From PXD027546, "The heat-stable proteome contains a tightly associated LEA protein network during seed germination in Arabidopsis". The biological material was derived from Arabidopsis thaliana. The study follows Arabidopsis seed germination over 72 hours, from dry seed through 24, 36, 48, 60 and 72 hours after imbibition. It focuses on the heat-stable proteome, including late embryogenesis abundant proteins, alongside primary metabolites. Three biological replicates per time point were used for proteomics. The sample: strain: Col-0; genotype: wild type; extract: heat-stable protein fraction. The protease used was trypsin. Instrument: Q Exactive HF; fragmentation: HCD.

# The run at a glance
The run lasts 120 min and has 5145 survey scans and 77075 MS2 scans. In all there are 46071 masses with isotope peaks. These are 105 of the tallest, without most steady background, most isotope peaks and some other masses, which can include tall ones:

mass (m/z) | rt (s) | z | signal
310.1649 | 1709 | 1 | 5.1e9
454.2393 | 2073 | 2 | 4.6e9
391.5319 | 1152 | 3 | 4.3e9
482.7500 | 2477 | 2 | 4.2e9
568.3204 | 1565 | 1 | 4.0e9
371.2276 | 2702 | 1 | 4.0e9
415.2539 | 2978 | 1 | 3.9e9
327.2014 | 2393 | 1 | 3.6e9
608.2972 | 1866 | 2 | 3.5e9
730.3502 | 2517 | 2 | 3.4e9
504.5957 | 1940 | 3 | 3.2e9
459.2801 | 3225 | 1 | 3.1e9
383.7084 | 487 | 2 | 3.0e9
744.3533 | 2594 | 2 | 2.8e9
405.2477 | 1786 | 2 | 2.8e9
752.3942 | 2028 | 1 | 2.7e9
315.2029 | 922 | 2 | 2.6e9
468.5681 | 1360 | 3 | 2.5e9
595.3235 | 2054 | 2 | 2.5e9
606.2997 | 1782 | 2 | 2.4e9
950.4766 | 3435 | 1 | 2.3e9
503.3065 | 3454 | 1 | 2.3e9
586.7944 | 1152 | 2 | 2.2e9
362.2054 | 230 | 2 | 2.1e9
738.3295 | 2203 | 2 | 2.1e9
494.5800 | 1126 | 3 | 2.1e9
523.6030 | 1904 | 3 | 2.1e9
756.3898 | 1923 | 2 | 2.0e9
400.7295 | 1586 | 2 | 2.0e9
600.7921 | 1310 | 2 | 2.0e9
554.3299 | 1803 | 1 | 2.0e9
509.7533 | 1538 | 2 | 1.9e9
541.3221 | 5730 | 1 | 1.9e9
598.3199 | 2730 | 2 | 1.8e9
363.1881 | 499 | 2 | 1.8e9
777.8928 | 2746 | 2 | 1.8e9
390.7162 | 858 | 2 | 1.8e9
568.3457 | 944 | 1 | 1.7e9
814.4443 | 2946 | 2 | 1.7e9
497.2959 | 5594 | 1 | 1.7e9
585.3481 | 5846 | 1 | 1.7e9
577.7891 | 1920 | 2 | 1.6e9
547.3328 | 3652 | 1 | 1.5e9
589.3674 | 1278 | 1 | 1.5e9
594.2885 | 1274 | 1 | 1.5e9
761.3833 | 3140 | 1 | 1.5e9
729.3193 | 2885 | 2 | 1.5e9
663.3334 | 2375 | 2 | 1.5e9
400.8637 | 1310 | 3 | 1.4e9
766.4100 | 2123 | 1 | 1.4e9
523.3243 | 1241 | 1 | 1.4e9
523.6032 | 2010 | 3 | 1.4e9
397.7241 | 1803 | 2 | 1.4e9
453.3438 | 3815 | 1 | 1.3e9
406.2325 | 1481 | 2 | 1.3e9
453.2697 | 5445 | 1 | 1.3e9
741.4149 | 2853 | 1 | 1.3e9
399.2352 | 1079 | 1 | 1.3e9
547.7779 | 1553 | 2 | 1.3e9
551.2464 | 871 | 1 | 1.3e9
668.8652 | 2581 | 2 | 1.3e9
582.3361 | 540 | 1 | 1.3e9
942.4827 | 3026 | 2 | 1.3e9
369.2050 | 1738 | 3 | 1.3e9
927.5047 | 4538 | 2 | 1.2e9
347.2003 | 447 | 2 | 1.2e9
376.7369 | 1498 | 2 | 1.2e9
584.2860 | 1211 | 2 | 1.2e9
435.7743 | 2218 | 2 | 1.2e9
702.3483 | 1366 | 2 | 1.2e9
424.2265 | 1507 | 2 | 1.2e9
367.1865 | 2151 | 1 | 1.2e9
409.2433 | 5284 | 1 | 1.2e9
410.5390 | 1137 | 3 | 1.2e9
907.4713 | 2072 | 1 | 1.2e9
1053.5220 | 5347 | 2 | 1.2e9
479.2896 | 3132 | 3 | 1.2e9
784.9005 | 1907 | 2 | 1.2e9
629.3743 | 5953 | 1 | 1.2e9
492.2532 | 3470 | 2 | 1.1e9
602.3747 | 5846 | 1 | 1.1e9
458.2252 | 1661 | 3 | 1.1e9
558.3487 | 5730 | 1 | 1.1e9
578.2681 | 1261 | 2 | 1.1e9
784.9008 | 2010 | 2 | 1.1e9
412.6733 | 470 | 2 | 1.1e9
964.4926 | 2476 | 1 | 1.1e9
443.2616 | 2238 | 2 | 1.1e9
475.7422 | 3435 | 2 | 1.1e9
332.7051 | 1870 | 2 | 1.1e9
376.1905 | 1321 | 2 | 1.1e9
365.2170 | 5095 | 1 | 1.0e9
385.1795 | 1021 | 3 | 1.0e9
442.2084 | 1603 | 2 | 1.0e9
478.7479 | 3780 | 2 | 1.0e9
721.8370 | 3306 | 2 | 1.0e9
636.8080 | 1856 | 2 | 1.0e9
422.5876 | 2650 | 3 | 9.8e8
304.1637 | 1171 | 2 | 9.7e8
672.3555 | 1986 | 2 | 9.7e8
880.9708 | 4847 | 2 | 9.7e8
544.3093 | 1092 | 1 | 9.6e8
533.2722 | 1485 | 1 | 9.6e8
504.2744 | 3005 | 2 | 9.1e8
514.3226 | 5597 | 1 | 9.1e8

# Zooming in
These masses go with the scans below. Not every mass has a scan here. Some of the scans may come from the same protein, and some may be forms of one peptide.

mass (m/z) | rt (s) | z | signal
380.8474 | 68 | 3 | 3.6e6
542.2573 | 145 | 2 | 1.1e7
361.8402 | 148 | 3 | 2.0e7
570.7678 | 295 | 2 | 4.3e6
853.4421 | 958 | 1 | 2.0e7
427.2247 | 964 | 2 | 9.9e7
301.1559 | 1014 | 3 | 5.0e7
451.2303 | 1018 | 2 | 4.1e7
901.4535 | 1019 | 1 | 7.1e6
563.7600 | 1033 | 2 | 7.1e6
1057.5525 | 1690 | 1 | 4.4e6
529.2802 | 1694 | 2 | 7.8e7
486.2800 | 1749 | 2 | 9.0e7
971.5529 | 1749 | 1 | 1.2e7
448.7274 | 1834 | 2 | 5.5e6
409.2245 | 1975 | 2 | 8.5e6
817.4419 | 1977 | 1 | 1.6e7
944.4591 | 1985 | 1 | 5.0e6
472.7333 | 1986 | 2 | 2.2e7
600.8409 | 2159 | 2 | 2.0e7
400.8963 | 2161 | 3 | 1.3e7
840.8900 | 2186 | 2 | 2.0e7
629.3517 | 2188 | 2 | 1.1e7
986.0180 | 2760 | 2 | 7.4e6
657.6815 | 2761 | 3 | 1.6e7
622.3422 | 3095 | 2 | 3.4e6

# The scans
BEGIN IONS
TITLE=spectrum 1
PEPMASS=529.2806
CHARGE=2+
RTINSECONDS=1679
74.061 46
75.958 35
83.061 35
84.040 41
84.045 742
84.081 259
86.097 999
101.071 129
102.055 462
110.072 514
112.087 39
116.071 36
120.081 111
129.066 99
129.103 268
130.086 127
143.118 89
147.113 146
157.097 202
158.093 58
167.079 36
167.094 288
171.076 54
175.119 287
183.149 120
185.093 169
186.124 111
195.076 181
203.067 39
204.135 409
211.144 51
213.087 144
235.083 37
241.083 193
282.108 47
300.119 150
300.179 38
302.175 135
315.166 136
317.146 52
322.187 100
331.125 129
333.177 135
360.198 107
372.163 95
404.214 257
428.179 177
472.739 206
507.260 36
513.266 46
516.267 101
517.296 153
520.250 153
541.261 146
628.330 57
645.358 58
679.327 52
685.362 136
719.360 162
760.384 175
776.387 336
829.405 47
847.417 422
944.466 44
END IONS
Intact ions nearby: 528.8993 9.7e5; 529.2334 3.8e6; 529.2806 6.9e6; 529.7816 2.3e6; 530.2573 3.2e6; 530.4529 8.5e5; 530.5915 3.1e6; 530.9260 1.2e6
Peptide matches:
* IPSDQIAEGK [0.99]
From: Low-temperature-induced 65 kDa protein (LTI65, Q04980)
Ion assignments: 84.045 imm E-H2O; 84.081 imm K-NH3; 86.097 imm L/I; 101.071 imm Q; 102.055 imm E; 129.103 y1-H2O; 130.086 y1-NH3; 147.113 y1; 183.149 a2; 186.124 y2-H2O; 204.135 y2; 211.144 b2; 282.108 internal PSD-H2O; 300.119 internal PSD; 315.166 y3-H2O; 331.125 internal SDQ; 333.177 y3; 404.214 y4; 428.179 internal PSDQ; 472.739 y9++; 513.266 a5; 517.296 y5; 541.261 b5; 628.330 y6-NH3; 645.358 y6; 760.384 y7; 829.405 y8-H2O; 847.417 y8; 944.466 y9

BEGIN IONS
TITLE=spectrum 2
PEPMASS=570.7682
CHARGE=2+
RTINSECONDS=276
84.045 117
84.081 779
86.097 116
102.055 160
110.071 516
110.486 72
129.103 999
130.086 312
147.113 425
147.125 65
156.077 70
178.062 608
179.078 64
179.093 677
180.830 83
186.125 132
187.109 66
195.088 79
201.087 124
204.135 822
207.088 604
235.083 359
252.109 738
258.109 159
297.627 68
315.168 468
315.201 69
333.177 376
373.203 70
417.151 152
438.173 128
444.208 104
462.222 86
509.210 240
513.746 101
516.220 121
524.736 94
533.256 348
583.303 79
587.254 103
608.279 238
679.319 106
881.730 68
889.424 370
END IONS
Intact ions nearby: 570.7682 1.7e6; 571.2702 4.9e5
Peptide matches:
* (+57.02)-GHGEAVAEEGK [0.50]
* GH(+57.02)GEAVAEEGK [0.25]
From: Low-temperature-induced 65 kDa protein (LTI65, Q04980), if the peptide is right
Ion assignments (best match): 84.045 imm E-H2O; 84.081 imm K-NH3; 102.055 imm E; 110.071 imm H; 129.103 y1-H2O; 130.086 y1-NH3; 147.113 y1; 186.125 y2-H2O; 187.109 y2-NH3; 195.088 internal HG; 201.087 internal EA; 204.135 y2; 252.109 b2; 258.109 internal GEA; 315.168 y3-H2O; 333.177 y3; 438.173 b4; 444.208 y4-H2O; 462.222 y4; 509.210 b5; 513.746 y10++; 533.256 y5; 608.279 b6; 679.319 b7; 889.424 y9

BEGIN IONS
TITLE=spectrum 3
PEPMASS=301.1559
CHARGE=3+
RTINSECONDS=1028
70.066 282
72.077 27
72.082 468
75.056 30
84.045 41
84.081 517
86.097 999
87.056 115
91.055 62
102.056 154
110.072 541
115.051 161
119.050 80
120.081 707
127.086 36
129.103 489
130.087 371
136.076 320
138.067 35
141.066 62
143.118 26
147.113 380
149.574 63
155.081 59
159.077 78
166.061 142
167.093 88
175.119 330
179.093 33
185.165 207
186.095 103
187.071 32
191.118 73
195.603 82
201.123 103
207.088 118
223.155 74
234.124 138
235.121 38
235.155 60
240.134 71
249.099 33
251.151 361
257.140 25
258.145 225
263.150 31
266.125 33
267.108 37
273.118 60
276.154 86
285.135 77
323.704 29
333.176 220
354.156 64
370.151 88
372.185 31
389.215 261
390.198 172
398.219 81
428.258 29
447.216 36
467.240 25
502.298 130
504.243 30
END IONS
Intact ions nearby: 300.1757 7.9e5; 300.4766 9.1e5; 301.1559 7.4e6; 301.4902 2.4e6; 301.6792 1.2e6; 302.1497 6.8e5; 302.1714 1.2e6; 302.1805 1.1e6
Peptide matches:
* LHFGGGGEK [0.99]
From: Low-temperature-induced 65 kDa protein (LTI65, Q04980)
Ion assignments: 84.045 imm E-H2O; 84.081 imm K-NH3; 86.097 imm L/I; 87.056 internal GG-CO; 102.056 imm E; 110.072 imm H; 115.051 internal GG; 120.081 imm F; 129.103 y1-H2O; 130.087 y1-NH3; 147.113 y1; 159.077 internal GE-CO; 167.093 y3++; 187.071 internal GE; 195.603 y4++; 223.155 a2; 251.151 b2; 257.140 internal HF-CO; 258.145 y2-H2O; 276.154 y2; 285.135 internal HF; 333.176 y3; 372.185 y4-H2O; 390.198 y4; 398.219 b3; 447.216 y5; 504.243 y6

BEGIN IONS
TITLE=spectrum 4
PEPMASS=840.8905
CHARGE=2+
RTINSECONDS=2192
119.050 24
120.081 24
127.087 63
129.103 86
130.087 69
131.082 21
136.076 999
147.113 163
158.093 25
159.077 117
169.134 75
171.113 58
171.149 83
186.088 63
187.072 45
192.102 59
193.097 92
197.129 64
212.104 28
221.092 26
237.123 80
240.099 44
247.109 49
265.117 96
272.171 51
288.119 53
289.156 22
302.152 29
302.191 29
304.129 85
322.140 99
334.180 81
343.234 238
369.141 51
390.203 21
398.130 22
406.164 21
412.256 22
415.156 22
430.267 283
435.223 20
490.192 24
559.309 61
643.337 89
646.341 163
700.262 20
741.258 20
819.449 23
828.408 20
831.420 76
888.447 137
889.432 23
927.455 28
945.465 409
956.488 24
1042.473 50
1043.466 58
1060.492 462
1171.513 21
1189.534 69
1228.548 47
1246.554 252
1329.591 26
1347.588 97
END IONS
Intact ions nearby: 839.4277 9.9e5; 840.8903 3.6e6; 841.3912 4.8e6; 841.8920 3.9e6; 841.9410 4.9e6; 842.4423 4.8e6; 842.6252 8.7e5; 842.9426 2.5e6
Peptide matches:
* LGYTGEN(+0.98)GGGQSESPVK [0.99]
From: Low-temperature-induced 65 kDa protein (LTI65, Q04980)
Ion assignments: 129.103 y1-H2O; 130.087 y1-NH3; 131.082 internal TG-CO; 136.076 imm Y; 147.113 y1; 158.093 internal GQ-CO; 159.077 internal TG; 169.134 internal PV-CO; 171.113 b2; 186.088 internal GQ; 187.072 internal GE; 193.097 internal GY-CO; 197.129 internal PV; 221.092 internal GY; 237.123 internal YT-CO; 247.109 internal YT-H2O; 265.117 internal YT; 288.119 internal TGE; 304.129 internal GYT-H2O; 322.140 internal GYT; 334.180 b3; 343.234 y3; 412.256 y4-H2O; 430.267 y4; 435.223 b4; 559.309 y5; 646.341 y6; 831.420 y8; 888.447 y9; 927.455 y10-H2O; 945.465 y10; 1042.473 y11-H2O; 1043.466 y11-NH3; 1060.492 y11; 1171.513 y12-H2O; 1189.534 y12; 1228.548 y13-H2O; 1246.554 y13; 1329.591 y14-H2O

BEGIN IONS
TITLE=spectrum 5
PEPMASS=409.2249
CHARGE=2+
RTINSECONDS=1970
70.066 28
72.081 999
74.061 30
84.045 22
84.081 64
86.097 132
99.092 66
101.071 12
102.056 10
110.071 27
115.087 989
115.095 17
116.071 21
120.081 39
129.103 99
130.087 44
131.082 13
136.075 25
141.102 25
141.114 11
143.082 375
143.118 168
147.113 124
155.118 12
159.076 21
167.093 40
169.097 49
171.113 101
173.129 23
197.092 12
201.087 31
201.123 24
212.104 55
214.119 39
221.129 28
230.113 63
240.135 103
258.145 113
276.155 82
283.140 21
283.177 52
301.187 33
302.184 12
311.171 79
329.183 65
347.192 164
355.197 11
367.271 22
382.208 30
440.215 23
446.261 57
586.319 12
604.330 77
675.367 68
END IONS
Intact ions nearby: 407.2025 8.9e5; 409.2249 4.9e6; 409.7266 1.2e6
Peptide matches:
* (+43.01)-VAGTVAEK [0.90]
From: Low-temperature-induced 65 kDa protein (LTI65, Q04980)
Ion assignments: 72.081 imm V; 74.061 imm T; 84.045 imm E-H2O; 84.081 imm K-NH3; 102.056 imm E; 115.087 a1; 129.103 y1-H2O; 130.087 y1-NH3; 131.082 internal GT-CO; 143.082 b1; 143.118 internal VA-CO; 147.113 y1; 159.076 internal GT; 171.113 internal VA; 173.129 internal TV-CO; 201.087 internal AE; 201.123 internal TV; 212.104 internal AGT-H2O; 214.119 b2; 230.113 internal AGT; 258.145 y2-H2O; 276.155 y2; 329.183 y3-H2O; 347.192 y3; 446.261 y4; 586.319 y6-H2O; 604.330 y6; 675.367 y7

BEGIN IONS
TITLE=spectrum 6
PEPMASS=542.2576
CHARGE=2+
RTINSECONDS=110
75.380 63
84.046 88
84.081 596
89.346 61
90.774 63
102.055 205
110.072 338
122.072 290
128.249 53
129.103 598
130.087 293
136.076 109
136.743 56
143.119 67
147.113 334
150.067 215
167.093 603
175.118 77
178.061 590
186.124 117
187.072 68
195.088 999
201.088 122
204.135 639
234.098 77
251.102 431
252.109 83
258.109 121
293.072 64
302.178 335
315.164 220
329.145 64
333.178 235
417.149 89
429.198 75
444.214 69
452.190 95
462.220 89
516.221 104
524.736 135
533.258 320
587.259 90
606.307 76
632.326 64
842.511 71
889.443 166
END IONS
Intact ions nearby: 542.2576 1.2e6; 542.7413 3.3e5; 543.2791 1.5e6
Peptide matches:
* GHGEAVAEEGK [0.99]
From: Low-temperature-induced 65 kDa protein (LTI65, Q04980)
Ion assignments: 84.046 imm E-H2O; 84.081 imm K-NH3; 102.055 imm E; 110.072 imm H; 129.103 y1-H2O; 130.087 y1-NH3; 147.113 y1; 167.093 a2; 186.124 y2-H2O; 187.072 internal GE; 195.088 b2; 201.088 internal EA; 204.135 y2; 234.098 b3-H2O; 252.109 b3; 258.109 internal GEA; 315.164 y3-H2O; 333.178 y3; 429.198 internal VAEE; 444.214 y4-H2O; 452.190 b5; 462.220 y4; 533.258 y5; 632.326 y6

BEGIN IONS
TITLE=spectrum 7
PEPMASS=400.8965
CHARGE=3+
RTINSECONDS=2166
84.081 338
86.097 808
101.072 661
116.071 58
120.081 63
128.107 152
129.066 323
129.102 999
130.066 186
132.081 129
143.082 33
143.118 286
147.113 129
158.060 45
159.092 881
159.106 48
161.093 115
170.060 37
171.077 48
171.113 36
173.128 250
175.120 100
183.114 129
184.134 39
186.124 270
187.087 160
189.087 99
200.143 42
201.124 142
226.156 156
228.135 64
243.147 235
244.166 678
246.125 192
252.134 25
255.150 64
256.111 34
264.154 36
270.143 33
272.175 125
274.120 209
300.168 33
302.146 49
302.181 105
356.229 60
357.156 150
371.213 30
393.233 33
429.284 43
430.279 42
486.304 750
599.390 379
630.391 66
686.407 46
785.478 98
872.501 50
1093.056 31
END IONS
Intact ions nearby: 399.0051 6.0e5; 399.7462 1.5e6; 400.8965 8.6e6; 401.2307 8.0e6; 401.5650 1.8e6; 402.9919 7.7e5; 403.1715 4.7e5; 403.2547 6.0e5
Peptide matches:
* GAVTSWLGGKPK [0.99]
From: Low-temperature-induced 65 kDa protein (LTI65, Q04980)
Ion assignments: 84.081 imm K-NH3; 86.097 imm L/I; 101.072 a2; 129.066 b2; 129.102 y1-H2O; 143.118 internal AV-CO; 147.113 y1; 159.092 imm W; 161.093 internal TS-CO; 171.077 internal TS-H2O; 171.113 internal AV; 173.128 internal VT-CO; 183.114 internal VT-H2O; 186.124 internal GK; 189.087 internal TS; 200.143 a3; 201.124 internal VT; 226.156 y2-H2O; 228.135 b3; 243.147 internal GGK; 244.166 y2; 246.125 internal SW-CO; 256.111 internal SW-H2O; 274.120 internal SW; 356.229 internal LGGK; 429.284 y4; 486.304 y5; 599.390 y6; 872.501 y8

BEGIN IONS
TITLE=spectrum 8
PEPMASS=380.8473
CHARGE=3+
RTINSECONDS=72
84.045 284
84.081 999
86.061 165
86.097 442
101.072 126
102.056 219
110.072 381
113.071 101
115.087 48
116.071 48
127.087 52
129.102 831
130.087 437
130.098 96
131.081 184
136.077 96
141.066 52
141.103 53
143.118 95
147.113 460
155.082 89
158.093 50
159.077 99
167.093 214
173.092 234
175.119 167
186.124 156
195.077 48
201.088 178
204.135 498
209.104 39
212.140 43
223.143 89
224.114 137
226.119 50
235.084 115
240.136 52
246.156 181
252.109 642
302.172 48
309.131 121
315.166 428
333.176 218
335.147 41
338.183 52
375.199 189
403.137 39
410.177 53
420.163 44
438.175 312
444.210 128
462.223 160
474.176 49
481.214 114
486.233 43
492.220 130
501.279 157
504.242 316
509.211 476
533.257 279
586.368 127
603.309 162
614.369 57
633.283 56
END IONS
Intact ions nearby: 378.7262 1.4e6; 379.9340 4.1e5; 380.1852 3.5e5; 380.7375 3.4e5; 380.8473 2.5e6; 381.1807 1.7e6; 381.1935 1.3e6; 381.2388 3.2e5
Peptide matches:
* (+57.02)-GHGEAVAEEGK [0.45]
* GH(+57.02)GEAVAEEGK [0.25]
From: Low-temperature-induced 65 kDa protein (LTI65, Q04980), if the peptide is right
Ion assignments (best match): 84.045 imm E-H2O; 84.081 imm K-NH3; 102.056 imm E; 110.072 imm H; 129.102 y1-H2O; 130.087 y1-NH3; 147.113 y1; 167.093 y3++; 173.092 internal EA-CO; 186.124 y2-H2O; 201.088 internal EA; 204.135 y2; 224.114 a2; 252.109 b2; 309.131 b3; 315.166 y3-H2O; 333.176 y3; 410.177 a4; 420.163 b4-H2O; 438.175 b4; 444.210 y4-H2O; 462.223 y4; 481.214 a5; 509.211 b5; 533.257 y5

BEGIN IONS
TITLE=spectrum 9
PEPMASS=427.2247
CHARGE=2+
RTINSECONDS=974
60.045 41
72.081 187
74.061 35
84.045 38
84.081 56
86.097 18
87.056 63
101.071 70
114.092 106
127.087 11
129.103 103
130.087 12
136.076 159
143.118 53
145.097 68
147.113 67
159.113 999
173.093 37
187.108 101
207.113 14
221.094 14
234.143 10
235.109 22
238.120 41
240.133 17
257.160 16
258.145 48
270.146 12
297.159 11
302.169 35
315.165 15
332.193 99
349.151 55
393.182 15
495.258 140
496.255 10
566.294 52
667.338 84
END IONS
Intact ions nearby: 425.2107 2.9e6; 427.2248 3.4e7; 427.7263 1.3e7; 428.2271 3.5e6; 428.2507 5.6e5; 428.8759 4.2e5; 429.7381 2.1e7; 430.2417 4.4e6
Peptide matches:
* SVTAYGQK [0.99]
From: Low-temperature-induced 65 kDa protein (LTI65, Q04980)
Ion assignments: 60.045 a1; 72.081 imm V; 74.061 imm T; 84.045 imm Q-NH3; 84.081 imm K-NH3; 101.071 imm Q; 129.103 y1-H2O; 130.087 y1-NH3; 136.076 imm Y; 145.097 internal TA-CO; 147.113 y1; 159.113 a2; 173.093 internal TA; 187.108 b2; 207.113 internal AY-CO; 221.094 internal YG; 235.109 internal AY; 257.160 y2-H2O; 258.145 y2-NH3; 270.146 b3-H2O; 315.165 y3-NH3; 332.193 y3; 349.151 internal YGQ; 495.258 y4; 566.294 y5; 667.338 y6

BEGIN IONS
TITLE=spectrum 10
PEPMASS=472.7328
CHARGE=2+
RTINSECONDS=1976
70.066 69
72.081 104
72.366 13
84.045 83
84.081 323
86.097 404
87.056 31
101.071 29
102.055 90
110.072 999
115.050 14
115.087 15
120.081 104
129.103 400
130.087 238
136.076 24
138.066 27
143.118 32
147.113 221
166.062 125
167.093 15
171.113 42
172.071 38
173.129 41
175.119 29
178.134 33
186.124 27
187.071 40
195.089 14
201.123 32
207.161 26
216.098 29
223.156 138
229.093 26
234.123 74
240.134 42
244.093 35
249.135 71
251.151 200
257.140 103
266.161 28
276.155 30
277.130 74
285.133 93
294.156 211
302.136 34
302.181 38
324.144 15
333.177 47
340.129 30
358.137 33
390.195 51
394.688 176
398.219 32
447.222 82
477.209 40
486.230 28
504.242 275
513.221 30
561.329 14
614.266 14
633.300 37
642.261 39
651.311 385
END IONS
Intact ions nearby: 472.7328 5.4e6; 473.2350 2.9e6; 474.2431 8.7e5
Relative to scan 3, the neutral mass is about 43.01 Da heavier. Shared peaks include scan 3's y1, y2, y3, y4, y5 and y6. Moved by the same mass: that scan's b2 to 294.156.
Peptide matches:
* (+43.01)-LHFGGGGEK [0.85]
From: Low-temperature-induced 65 kDa protein (LTI65, Q04980)
Ion assignments: 84.045 imm E-H2O; 84.081 imm K-NH3; 86.097 imm L/I; 87.056 internal GG-CO; 102.055 imm E; 110.072 imm H; 115.050 internal GG; 120.081 imm F; 129.103 a1; 130.087 y1-NH3; 147.113 y1; 172.071 internal GGG; 187.071 internal GE; 229.093 internal GGGG; 244.093 internal GGE; 257.140 internal HF-CO; 266.161 a2; 276.155 y2; 285.133 internal HF; 294.156 b2; 333.177 y3; 390.195 y4; 394.688 y8++; 447.222 y5; 486.230 y6-H2O; 504.242 y6; 633.300 y7-H2O; 651.311 y7

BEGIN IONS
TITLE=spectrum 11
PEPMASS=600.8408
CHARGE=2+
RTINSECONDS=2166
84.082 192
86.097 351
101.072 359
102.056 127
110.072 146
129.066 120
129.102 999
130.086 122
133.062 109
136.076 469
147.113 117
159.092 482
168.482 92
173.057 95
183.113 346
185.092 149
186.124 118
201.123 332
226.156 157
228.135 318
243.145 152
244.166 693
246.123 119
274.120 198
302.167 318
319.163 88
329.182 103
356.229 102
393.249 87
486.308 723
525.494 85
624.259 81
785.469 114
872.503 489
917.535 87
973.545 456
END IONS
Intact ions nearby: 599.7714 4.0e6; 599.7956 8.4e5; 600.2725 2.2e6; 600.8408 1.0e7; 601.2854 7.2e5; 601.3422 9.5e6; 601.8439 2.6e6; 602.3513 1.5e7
Same neutral mass as scan 7, in a different charge state and at about the same time. Shared peaks include scan 7's b2, b3, y1, y2, y5 and y8.
Peptide matches:
* GAVTSWLGGKPK [0.99]
From: Low-temperature-induced 65 kDa protein (LTI65, Q04980)
Ion assignments: 84.082 imm K-NH3; 86.097 imm L/I; 101.072 a2; 129.066 b2; 129.102 y1-H2O; 130.086 y1-NH3; 147.113 y1; 159.092 imm W; 183.113 internal VT-H2O; 186.124 internal GK; 201.123 internal VT; 226.156 y2-H2O; 228.135 b3; 243.145 internal GGK; 244.166 y2; 246.123 internal SW-CO; 274.120 internal SW; 329.182 b4; 356.229 internal LGGK; 486.308 y5; 785.469 y7; 872.503 y8; 973.545 y9

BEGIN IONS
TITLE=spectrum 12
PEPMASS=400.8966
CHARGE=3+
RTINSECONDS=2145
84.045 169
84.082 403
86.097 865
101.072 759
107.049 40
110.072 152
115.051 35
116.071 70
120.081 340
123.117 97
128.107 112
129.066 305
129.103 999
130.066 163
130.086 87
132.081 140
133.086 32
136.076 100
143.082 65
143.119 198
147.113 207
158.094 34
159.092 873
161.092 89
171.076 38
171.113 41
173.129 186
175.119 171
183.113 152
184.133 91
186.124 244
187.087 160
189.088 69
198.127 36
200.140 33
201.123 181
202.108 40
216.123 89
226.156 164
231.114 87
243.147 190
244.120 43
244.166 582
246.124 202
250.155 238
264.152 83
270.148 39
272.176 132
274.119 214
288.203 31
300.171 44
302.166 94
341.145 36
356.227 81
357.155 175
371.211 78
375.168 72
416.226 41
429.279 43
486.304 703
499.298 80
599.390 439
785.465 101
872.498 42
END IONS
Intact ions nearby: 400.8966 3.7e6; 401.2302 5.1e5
Same precursor as scan 7 and at about the same time. Shared peaks include scan 7's b2, y1, y2, y4, y5, y6 and y8.
Peptide matches:
* GAVTSWLGGKPK [0.99]
From: Low-temperature-induced 65 kDa protein (LTI65, Q04980)
Ion assignments: 84.082 imm K-NH3; 86.097 imm L/I; 101.072 a2; 115.051 internal GG; 129.066 b2; 129.103 y1-H2O; 130.086 y1-NH3; 143.119 internal AV-CO; 147.113 y1; 159.092 imm W; 161.092 internal TS-CO; 171.076 internal TS-H2O; 171.113 internal AV; 173.129 internal VT-CO; 183.113 internal VT-H2O; 186.124 internal GK; 189.088 internal TS; 200.140 a3; 201.123 internal VT; 226.156 y2-H2O; 243.147 internal GGK; 244.166 y2; 246.124 internal SW-CO; 272.176 internal WL-CO; 274.119 internal SW; 300.171 internal WL; 356.227 internal LGGK; 357.155 internal TSW-H2O; 375.168 internal TSW; 429.279 y4; 486.304 y5; 599.390 y6; 785.465 y7; 872.498 y8

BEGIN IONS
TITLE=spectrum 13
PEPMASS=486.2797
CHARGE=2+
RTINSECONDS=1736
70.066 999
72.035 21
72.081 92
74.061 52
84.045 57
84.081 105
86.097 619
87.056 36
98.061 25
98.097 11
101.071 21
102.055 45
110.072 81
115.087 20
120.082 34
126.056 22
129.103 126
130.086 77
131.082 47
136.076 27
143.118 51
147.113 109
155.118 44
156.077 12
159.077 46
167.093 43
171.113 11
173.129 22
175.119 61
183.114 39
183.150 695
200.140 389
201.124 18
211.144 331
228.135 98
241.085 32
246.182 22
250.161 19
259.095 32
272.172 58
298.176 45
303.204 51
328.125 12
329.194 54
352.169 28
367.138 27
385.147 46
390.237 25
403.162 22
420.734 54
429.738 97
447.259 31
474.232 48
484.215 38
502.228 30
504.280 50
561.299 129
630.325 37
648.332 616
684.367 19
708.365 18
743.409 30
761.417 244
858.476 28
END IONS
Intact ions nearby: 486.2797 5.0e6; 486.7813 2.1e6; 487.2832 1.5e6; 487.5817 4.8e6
Peptide matches:
* LPLSGGGSGVK [0.99]
From: Low-temperature-induced 65 kDa protein (LTI65, Q04980)
Ion assignments: 70.066 imm P; 72.081 imm V; 84.081 imm K-NH3; 86.097 imm L/I; 129.103 y1-H2O; 130.086 y1-NH3; 147.113 y1; 173.129 internal LS-CO; 183.114 internal LS-H2O; 183.150 a2; 201.124 internal LS; 211.144 b2; 246.182 y2; 298.176 internal PLS; 303.204 y3; 390.237 y4; 420.734 y10-H2O++; 429.738 y10++; 447.259 y5; 504.280 y6; 561.299 y7; 630.325 y8-H2O; 648.332 y8; 708.365 b9-H2O; 743.409 y9-H2O; 761.417 y9; 858.476 y10

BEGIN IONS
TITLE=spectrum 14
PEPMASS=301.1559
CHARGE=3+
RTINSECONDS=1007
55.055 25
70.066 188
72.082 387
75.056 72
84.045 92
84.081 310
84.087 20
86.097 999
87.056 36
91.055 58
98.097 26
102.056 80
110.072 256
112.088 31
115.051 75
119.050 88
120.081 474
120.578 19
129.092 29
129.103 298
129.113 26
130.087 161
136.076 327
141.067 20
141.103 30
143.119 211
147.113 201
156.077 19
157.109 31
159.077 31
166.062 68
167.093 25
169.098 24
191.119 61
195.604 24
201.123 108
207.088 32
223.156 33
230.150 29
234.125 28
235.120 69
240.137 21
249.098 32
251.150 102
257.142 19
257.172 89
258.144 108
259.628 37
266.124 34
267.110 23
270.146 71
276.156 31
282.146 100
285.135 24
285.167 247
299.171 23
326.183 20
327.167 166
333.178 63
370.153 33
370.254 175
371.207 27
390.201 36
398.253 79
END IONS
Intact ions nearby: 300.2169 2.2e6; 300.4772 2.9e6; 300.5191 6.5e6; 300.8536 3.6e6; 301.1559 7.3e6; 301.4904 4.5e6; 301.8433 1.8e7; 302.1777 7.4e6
The same precursor as scan 3 and at about the same time. The peaks in common include scan 3's b2, y1, y2, y3, y3++, y4 and y4++.
Peptide matches:
* LHFGGGGEK [0.95]
From: Low-temperature-induced 65 kDa protein (LTI65, Q04980)
Ion assignments: 84.045 imm E-H2O; 84.081 imm K-NH3; 86.097 imm L/I; 102.056 imm E; 110.072 imm H; 120.081 imm F; 129.103 y1-H2O; 130.087 y1-NH3; 147.113 y1; 167.093 y3++; 195.604 y4++; 223.156 a2; 251.150 b2; 258.144 y2-H2O; 276.156 y2; 333.178 y3; 390.201 y4

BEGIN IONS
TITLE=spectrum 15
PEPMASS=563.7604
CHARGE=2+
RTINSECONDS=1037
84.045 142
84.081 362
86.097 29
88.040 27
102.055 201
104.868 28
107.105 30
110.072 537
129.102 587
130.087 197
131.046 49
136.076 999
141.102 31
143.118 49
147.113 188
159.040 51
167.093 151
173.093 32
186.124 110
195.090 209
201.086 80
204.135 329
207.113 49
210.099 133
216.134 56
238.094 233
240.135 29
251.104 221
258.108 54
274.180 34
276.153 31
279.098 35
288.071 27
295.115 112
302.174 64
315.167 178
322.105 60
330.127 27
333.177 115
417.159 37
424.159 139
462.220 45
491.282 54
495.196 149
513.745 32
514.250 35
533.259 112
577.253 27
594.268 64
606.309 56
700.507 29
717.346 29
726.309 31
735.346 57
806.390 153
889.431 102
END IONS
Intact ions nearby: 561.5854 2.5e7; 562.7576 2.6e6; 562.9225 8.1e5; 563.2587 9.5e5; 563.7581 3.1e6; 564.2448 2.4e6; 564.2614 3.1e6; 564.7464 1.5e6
Relative to scan 6, this peptide measures about 43.01 Da heavier. Shared peaks include that scan's y1, y2, y3, y4 and y5. Moved by the same mass: that scan's b2 to 238.094, b3 to 295.115, b5 to 495.196.
Peptide matches:
* (+43.01)-GHGEAVAEEGK [0.90]
From: Low-temperature-induced 65 kDa protein (LTI65, Q04980)
Ion assignments: 84.045 imm E-H2O; 84.081 imm K-NH3; 102.055 imm E; 110.072 imm H; 129.102 y1-H2O; 130.087 y1-NH3; 147.113 y1; 186.124 y2-H2O; 204.135 y2; 210.099 a2; 238.094 b2; 258.108 internal GEA; 295.115 b3; 315.167 y3-H2O; 333.177 y3; 424.159 b4; 462.220 y4; 495.196 b5; 513.745 y10++; 514.250 y10++ isotope; 533.259 y5; 594.268 b6; 889.431 y9

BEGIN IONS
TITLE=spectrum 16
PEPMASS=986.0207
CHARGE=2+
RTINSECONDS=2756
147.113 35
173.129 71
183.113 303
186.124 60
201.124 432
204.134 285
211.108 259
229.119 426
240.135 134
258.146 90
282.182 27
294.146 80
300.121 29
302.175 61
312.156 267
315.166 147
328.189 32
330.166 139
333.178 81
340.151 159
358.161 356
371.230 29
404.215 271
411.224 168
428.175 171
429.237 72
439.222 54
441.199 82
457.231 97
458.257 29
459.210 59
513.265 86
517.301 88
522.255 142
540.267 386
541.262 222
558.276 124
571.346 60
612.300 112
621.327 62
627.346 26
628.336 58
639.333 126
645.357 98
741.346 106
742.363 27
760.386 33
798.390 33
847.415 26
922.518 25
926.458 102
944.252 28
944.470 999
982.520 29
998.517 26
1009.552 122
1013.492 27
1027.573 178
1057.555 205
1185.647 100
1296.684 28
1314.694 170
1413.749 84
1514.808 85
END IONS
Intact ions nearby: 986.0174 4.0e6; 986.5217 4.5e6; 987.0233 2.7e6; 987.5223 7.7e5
Against scan 1, this peptide measures about 913.48 Da heavier. Recurring here: scan 1's y2, y3, y4, y5, y6, y7, y8 and y9.
Peptide matches:
* EVEVTVEKIPSDQIAEGK [0.99]
From: Low-temperature-induced 65 kDa protein (LTI65, Q04980)
Ion assignments: 147.113 y1; 186.124 y2-H2O; 201.124 a2; 204.134 y2; 211.108 b2-H2O; 229.119 b2; 240.135 internal EK-H2O; 258.146 internal EK; 300.121 internal PSD; 315.166 y3-H2O; 328.189 internal VEV; 330.166 a3; 333.178 y3; 340.151 b3-H2O; 358.161 b3; 371.230 internal EKI; 404.215 y4; 429.237 a4; 439.222 b4-H2O; 457.231 b4; 517.301 y5; 540.267 b5-H2O; 541.262 internal PSDQI; 558.276 b5; 612.300 internal PSDQIA; 627.346 y6-H2O; 628.336 y6-NH3; 639.333 b6-H2O; 645.357 y6; 760.386 y7; 847.415 y8; 926.458 y9-H2O; 944.470 y9; 1009.552 b9-H2O; 1027.573 b9; 1057.555 y10; 1185.647 y11; 1296.684 y12-H2O; 1314.694 y12; 1413.749 y13; 1514.808 y14

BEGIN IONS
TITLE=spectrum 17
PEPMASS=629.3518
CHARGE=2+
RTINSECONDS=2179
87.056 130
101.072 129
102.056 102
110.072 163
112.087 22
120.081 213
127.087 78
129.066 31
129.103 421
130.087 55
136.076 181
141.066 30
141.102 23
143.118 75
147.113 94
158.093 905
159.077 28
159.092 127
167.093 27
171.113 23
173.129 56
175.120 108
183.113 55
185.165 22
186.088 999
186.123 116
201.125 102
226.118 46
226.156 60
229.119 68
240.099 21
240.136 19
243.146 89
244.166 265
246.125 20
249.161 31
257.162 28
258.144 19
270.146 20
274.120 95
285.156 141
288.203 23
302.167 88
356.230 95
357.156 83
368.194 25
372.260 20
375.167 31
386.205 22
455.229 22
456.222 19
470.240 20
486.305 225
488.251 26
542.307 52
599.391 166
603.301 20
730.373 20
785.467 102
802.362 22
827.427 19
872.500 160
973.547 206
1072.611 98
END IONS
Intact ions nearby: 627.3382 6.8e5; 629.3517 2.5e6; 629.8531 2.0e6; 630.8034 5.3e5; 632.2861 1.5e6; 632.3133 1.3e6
Compared with scan 12, the neutral mass is about 57.02 Da heavier. The peaks in common include that scan's y1, y2, y5, y6, y7 and y8. Moved by the same mass: that scan's b2 to 186.088.
Peptide matches:
* (+57.02)-GAVTSWLGGKPK [0.70]
From: Low-temperature-induced 65 kDa protein (LTI65, Q04980), if the peptide is right
Ion assignments: 87.056 a1; 129.103 y1-H2O; 130.087 y1-NH3; 143.118 internal AV-CO; 147.113 y1; 158.093 a2; 159.092 imm W; 171.113 internal AV; 173.129 internal VT-CO; 183.113 internal VT-H2O; 186.088 b2; 186.123 internal GK; 201.125 internal VT; 226.156 y2-H2O; 243.146 internal GGK; 244.166 y2; 246.125 internal SW-CO; 257.162 a3; 274.120 internal SW; 285.156 b3; 356.230 internal LGGK; 357.156 internal TSW-H2O; 368.194 b4-H2O; 372.260 y3; 375.167 internal TSW; 386.205 b4; 455.229 b5-H2O; 486.305 y5; 488.251 internal TSWL; 599.391 y6; 785.467 y7; 872.500 y8; 973.547 y9; 1072.611 y10

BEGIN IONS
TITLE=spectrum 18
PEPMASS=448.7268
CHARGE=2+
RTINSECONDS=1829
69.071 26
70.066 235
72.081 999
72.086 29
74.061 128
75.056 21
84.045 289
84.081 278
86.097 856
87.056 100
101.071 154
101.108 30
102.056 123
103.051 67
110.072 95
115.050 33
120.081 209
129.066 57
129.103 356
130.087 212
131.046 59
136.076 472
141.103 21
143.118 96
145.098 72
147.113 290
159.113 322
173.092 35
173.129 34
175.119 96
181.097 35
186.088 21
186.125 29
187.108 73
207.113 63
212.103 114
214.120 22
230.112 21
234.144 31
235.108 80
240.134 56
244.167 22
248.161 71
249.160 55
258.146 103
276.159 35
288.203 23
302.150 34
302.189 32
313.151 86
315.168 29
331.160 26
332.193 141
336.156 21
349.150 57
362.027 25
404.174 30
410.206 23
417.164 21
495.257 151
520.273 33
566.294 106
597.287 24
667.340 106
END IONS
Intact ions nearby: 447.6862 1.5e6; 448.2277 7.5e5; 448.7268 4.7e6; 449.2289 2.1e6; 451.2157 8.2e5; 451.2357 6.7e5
Relative to scan 9, the neutral mass is about 43.00 Da heavier. Shared peaks include that scan's y1, y3, y4, y5 and y6. Shifted by that mass: scan 9's b2 to 230.112.
Peptide matches:
* (+43.01)-SVTAYGQK [0.90]
From: Low-temperature-induced 65 kDa protein (LTI65, Q04980)
Ion assignments: 72.081 imm V; 74.061 imm T; 84.045 imm Q-NH3; 84.081 imm K-NH3; 101.071 imm Q; 101.108 imm K; 103.051 a1; 129.103 y1-H2O; 130.087 y1-NH3; 131.046 b1; 136.076 imm Y; 147.113 y1; 212.103 b2-H2O; 230.112 b2; 258.146 y2-NH3; 313.151 b3-H2O; 315.168 y3-NH3; 331.160 b3; 332.193 y3; 336.156 internal TAY; 349.150 internal YGQ; 495.257 y4; 566.294 y5; 667.340 y6

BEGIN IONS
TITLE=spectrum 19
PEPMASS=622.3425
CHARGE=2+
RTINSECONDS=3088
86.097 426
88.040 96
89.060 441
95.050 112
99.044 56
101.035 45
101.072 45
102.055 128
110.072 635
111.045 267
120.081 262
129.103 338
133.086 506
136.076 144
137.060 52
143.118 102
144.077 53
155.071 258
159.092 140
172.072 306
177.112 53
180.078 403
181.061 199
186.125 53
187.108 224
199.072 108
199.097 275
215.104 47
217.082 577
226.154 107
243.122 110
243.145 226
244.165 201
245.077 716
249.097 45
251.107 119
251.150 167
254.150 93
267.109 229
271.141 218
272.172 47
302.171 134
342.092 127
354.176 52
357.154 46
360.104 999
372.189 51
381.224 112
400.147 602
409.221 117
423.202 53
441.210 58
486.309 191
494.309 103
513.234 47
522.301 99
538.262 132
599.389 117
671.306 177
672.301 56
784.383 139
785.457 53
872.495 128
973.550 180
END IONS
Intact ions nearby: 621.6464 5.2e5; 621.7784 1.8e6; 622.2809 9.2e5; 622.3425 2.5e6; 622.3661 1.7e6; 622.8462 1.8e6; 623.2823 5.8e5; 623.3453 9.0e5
Against scan 12, the neutral mass is about 43.00 Da heavier. The peaks in common include that scan's y2, y5, y6, y7 and y8. Moved by the same mass: scan 12's b2 to 172.072.
Peptide matches:
* (+43.01)-GAVTSWLGGKPK [0.55]
From: Low-temperature-induced 65 kDa protein (LTI65, Q04980), if the peptide is right
Ion assignments: 86.097 imm L/I; 101.035 b1; 129.103 y1-H2O; 144.077 a2; 159.092 imm W; 172.072 b2; 226.154 y2-H2O; 243.145 a3; 244.165 y2; 271.141 b3; 354.176 b4-H2O; 372.189 b4; 441.210 b5-H2O; 486.309 y5; 599.389 y6; 785.457 y7; 872.495 y8; 973.550 y9

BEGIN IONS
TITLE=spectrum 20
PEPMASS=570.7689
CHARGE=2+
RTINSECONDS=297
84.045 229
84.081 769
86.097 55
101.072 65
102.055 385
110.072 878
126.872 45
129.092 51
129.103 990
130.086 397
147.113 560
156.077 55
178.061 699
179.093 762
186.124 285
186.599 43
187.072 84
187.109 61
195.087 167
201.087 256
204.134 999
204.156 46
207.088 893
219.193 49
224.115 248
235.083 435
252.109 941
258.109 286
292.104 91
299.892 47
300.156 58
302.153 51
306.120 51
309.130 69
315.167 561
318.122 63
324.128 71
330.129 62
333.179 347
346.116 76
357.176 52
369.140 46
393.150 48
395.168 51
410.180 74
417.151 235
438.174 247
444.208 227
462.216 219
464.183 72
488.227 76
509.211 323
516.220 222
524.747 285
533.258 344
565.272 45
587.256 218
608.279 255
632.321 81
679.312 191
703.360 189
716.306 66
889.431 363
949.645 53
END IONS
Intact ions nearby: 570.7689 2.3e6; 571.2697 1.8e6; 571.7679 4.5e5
Against scan 6, the neutral mass is about 57.02 Da heavier. Recurring here: that scan's y1, y2, y3, y4, y5 and y6. Shifted by that mass: that scan's b2 to 252.109, b3 to 309.130, b5 to 509.211.
Peptide matches:
* (+57.02)-GHGEAVAEEGK [0.50]
* GH(+57.02)GEAVAEEGK [0.20]
From: Low-temperature-induced 65 kDa protein (LTI65, Q04980), if the peptide is right
Ion assignments (best match): 84.045 imm E-H2O; 84.081 imm K-NH3; 102.055 imm E; 110.072 imm H; 129.103 y1-H2O; 130.086 y1-NH3; 147.113 y1; 186.124 y2-H2O; 187.072 internal GE; 187.109 y2-NH3; 195.087 internal HG; 201.087 internal EA; 204.134 y2; 224.115 a2; 252.109 b2; 258.109 internal GEA; 300.156 internal EAV; 306.120 internal HGE-H2O; 309.130 b3; 315.167 y3-H2O; 324.128 internal HGE; 330.129 internal AEE; 333.179 y3; 357.176 internal GEAV; 395.168 internal HGEA; 410.180 a4; 438.174 b4; 444.208 y4-H2O; 462.216 y4; 509.211 b5; 533.258 y5; 608.279 b6; 632.321 y6; 679.312 b7; 703.360 y7; 889.431 y9

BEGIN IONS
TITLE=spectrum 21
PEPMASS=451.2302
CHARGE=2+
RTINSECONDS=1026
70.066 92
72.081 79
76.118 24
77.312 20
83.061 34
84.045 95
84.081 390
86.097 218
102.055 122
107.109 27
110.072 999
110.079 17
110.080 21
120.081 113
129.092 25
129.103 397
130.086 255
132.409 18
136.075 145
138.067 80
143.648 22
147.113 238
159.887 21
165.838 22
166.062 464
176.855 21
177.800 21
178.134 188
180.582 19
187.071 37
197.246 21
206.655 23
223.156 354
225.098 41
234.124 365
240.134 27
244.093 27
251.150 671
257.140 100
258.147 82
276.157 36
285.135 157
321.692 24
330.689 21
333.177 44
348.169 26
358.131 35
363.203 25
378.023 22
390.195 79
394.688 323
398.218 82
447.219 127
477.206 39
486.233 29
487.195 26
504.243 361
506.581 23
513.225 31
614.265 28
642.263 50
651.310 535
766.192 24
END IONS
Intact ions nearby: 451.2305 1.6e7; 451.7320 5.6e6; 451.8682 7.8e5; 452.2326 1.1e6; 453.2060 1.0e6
Same neutral mass as scan 3, in a different charge state and at about the same time. Shared peaks include that scan's b2, b3, y1, y2, y3, y4, y5 and y6.
Peptide matches:
* LHFGGGGEK [0.99]
From: Low-temperature-induced 65 kDa protein (LTI65, Q04980)
Ion assignments: 84.045 imm E-H2O; 84.081 imm K-NH3; 86.097 imm L/I; 102.055 imm E; 110.072 imm H; 120.081 imm F; 129.103 y1-H2O; 130.086 y1-NH3; 147.113 y1; 187.071 internal GE; 223.156 a2; 244.093 internal GGE; 251.150 b2; 257.140 internal HF-CO; 258.147 y2-H2O; 276.157 y2; 285.135 internal HF; 333.177 y3; 390.195 y4; 394.688 y8++; 398.218 b3; 447.219 y5; 486.233 y6-H2O; 504.243 y6; 651.310 y7

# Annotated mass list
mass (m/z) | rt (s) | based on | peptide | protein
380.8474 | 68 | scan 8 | (+57.02)-GHGEAVAEEGK (only a guess) | LTI65, if the peptide is right
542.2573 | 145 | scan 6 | GHGEAVAEEGK | LTI65
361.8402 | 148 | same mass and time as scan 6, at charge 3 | GHGEAVAEEGK | LTI65
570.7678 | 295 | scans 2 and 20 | (+57.02)-GHGEAVAEEGK (uncertain) | LTI65, if the peptide is right
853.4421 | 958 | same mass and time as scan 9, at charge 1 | SVTAYGQK | LTI65
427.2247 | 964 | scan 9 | SVTAYGQK | LTI65
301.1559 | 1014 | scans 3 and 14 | LHFGGGGEK | LTI65
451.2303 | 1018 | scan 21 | LHFGGGGEK | LTI65
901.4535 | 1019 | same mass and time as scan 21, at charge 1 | LHFGGGGEK | LTI65
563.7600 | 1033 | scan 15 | (+43.01)-GHGEAVAEEGK | LTI65
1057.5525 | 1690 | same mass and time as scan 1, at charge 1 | IPSDQIAEGK | LTI65
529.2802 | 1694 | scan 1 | IPSDQIAEGK | LTI65
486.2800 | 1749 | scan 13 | LPLSGGGSGVK | LTI65
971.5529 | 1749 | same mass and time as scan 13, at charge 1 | LPLSGGGSGVK | LTI65
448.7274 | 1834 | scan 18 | (+43.01)-SVTAYGQK | LTI65
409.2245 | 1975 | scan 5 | (+43.01)-VAGTVAEK | LTI65
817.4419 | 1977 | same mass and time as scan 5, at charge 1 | (+43.01)-VAGTVAEK | LTI65
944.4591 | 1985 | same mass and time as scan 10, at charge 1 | (+43.01)-LHFGGGGEK | LTI65
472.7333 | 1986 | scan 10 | (+43.01)-LHFGGGGEK | LTI65
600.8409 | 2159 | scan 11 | GAVTSWLGGKPK | LTI65
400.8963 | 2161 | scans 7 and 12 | GAVTSWLGGKPK | LTI65
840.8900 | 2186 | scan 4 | LGYTGEN(+0.98)GGGQSESPVK | LTI65
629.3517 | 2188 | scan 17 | (+57.02)-GAVTSWLGGKPK (uncertain) | LTI65, if the peptide is right
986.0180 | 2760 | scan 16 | EVEVTVEKIPSDQIAEGK | LTI65
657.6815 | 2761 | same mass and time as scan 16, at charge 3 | EVEVTVEKIPSDQIAEGK | LTI65
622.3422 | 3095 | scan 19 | (+43.01)-GAVTSWLGGKPK (uncertain) | LTI65, if the peptide is right

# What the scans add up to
- Scans 1, 3, 4, 5, 6, 7, 9, 10, 11, 12, 13, 14, 15, 16, 18 and 21: 9 peptides of Low-temperature-induced 65 kDa protein (LTI65, Q04980). These scans cover residues 408-424, 430-445, 464-474, 511-519, 526-554 and 565-576 of its 619 residues. Scans 2, 8, 17, 19 and 20 may belong here too.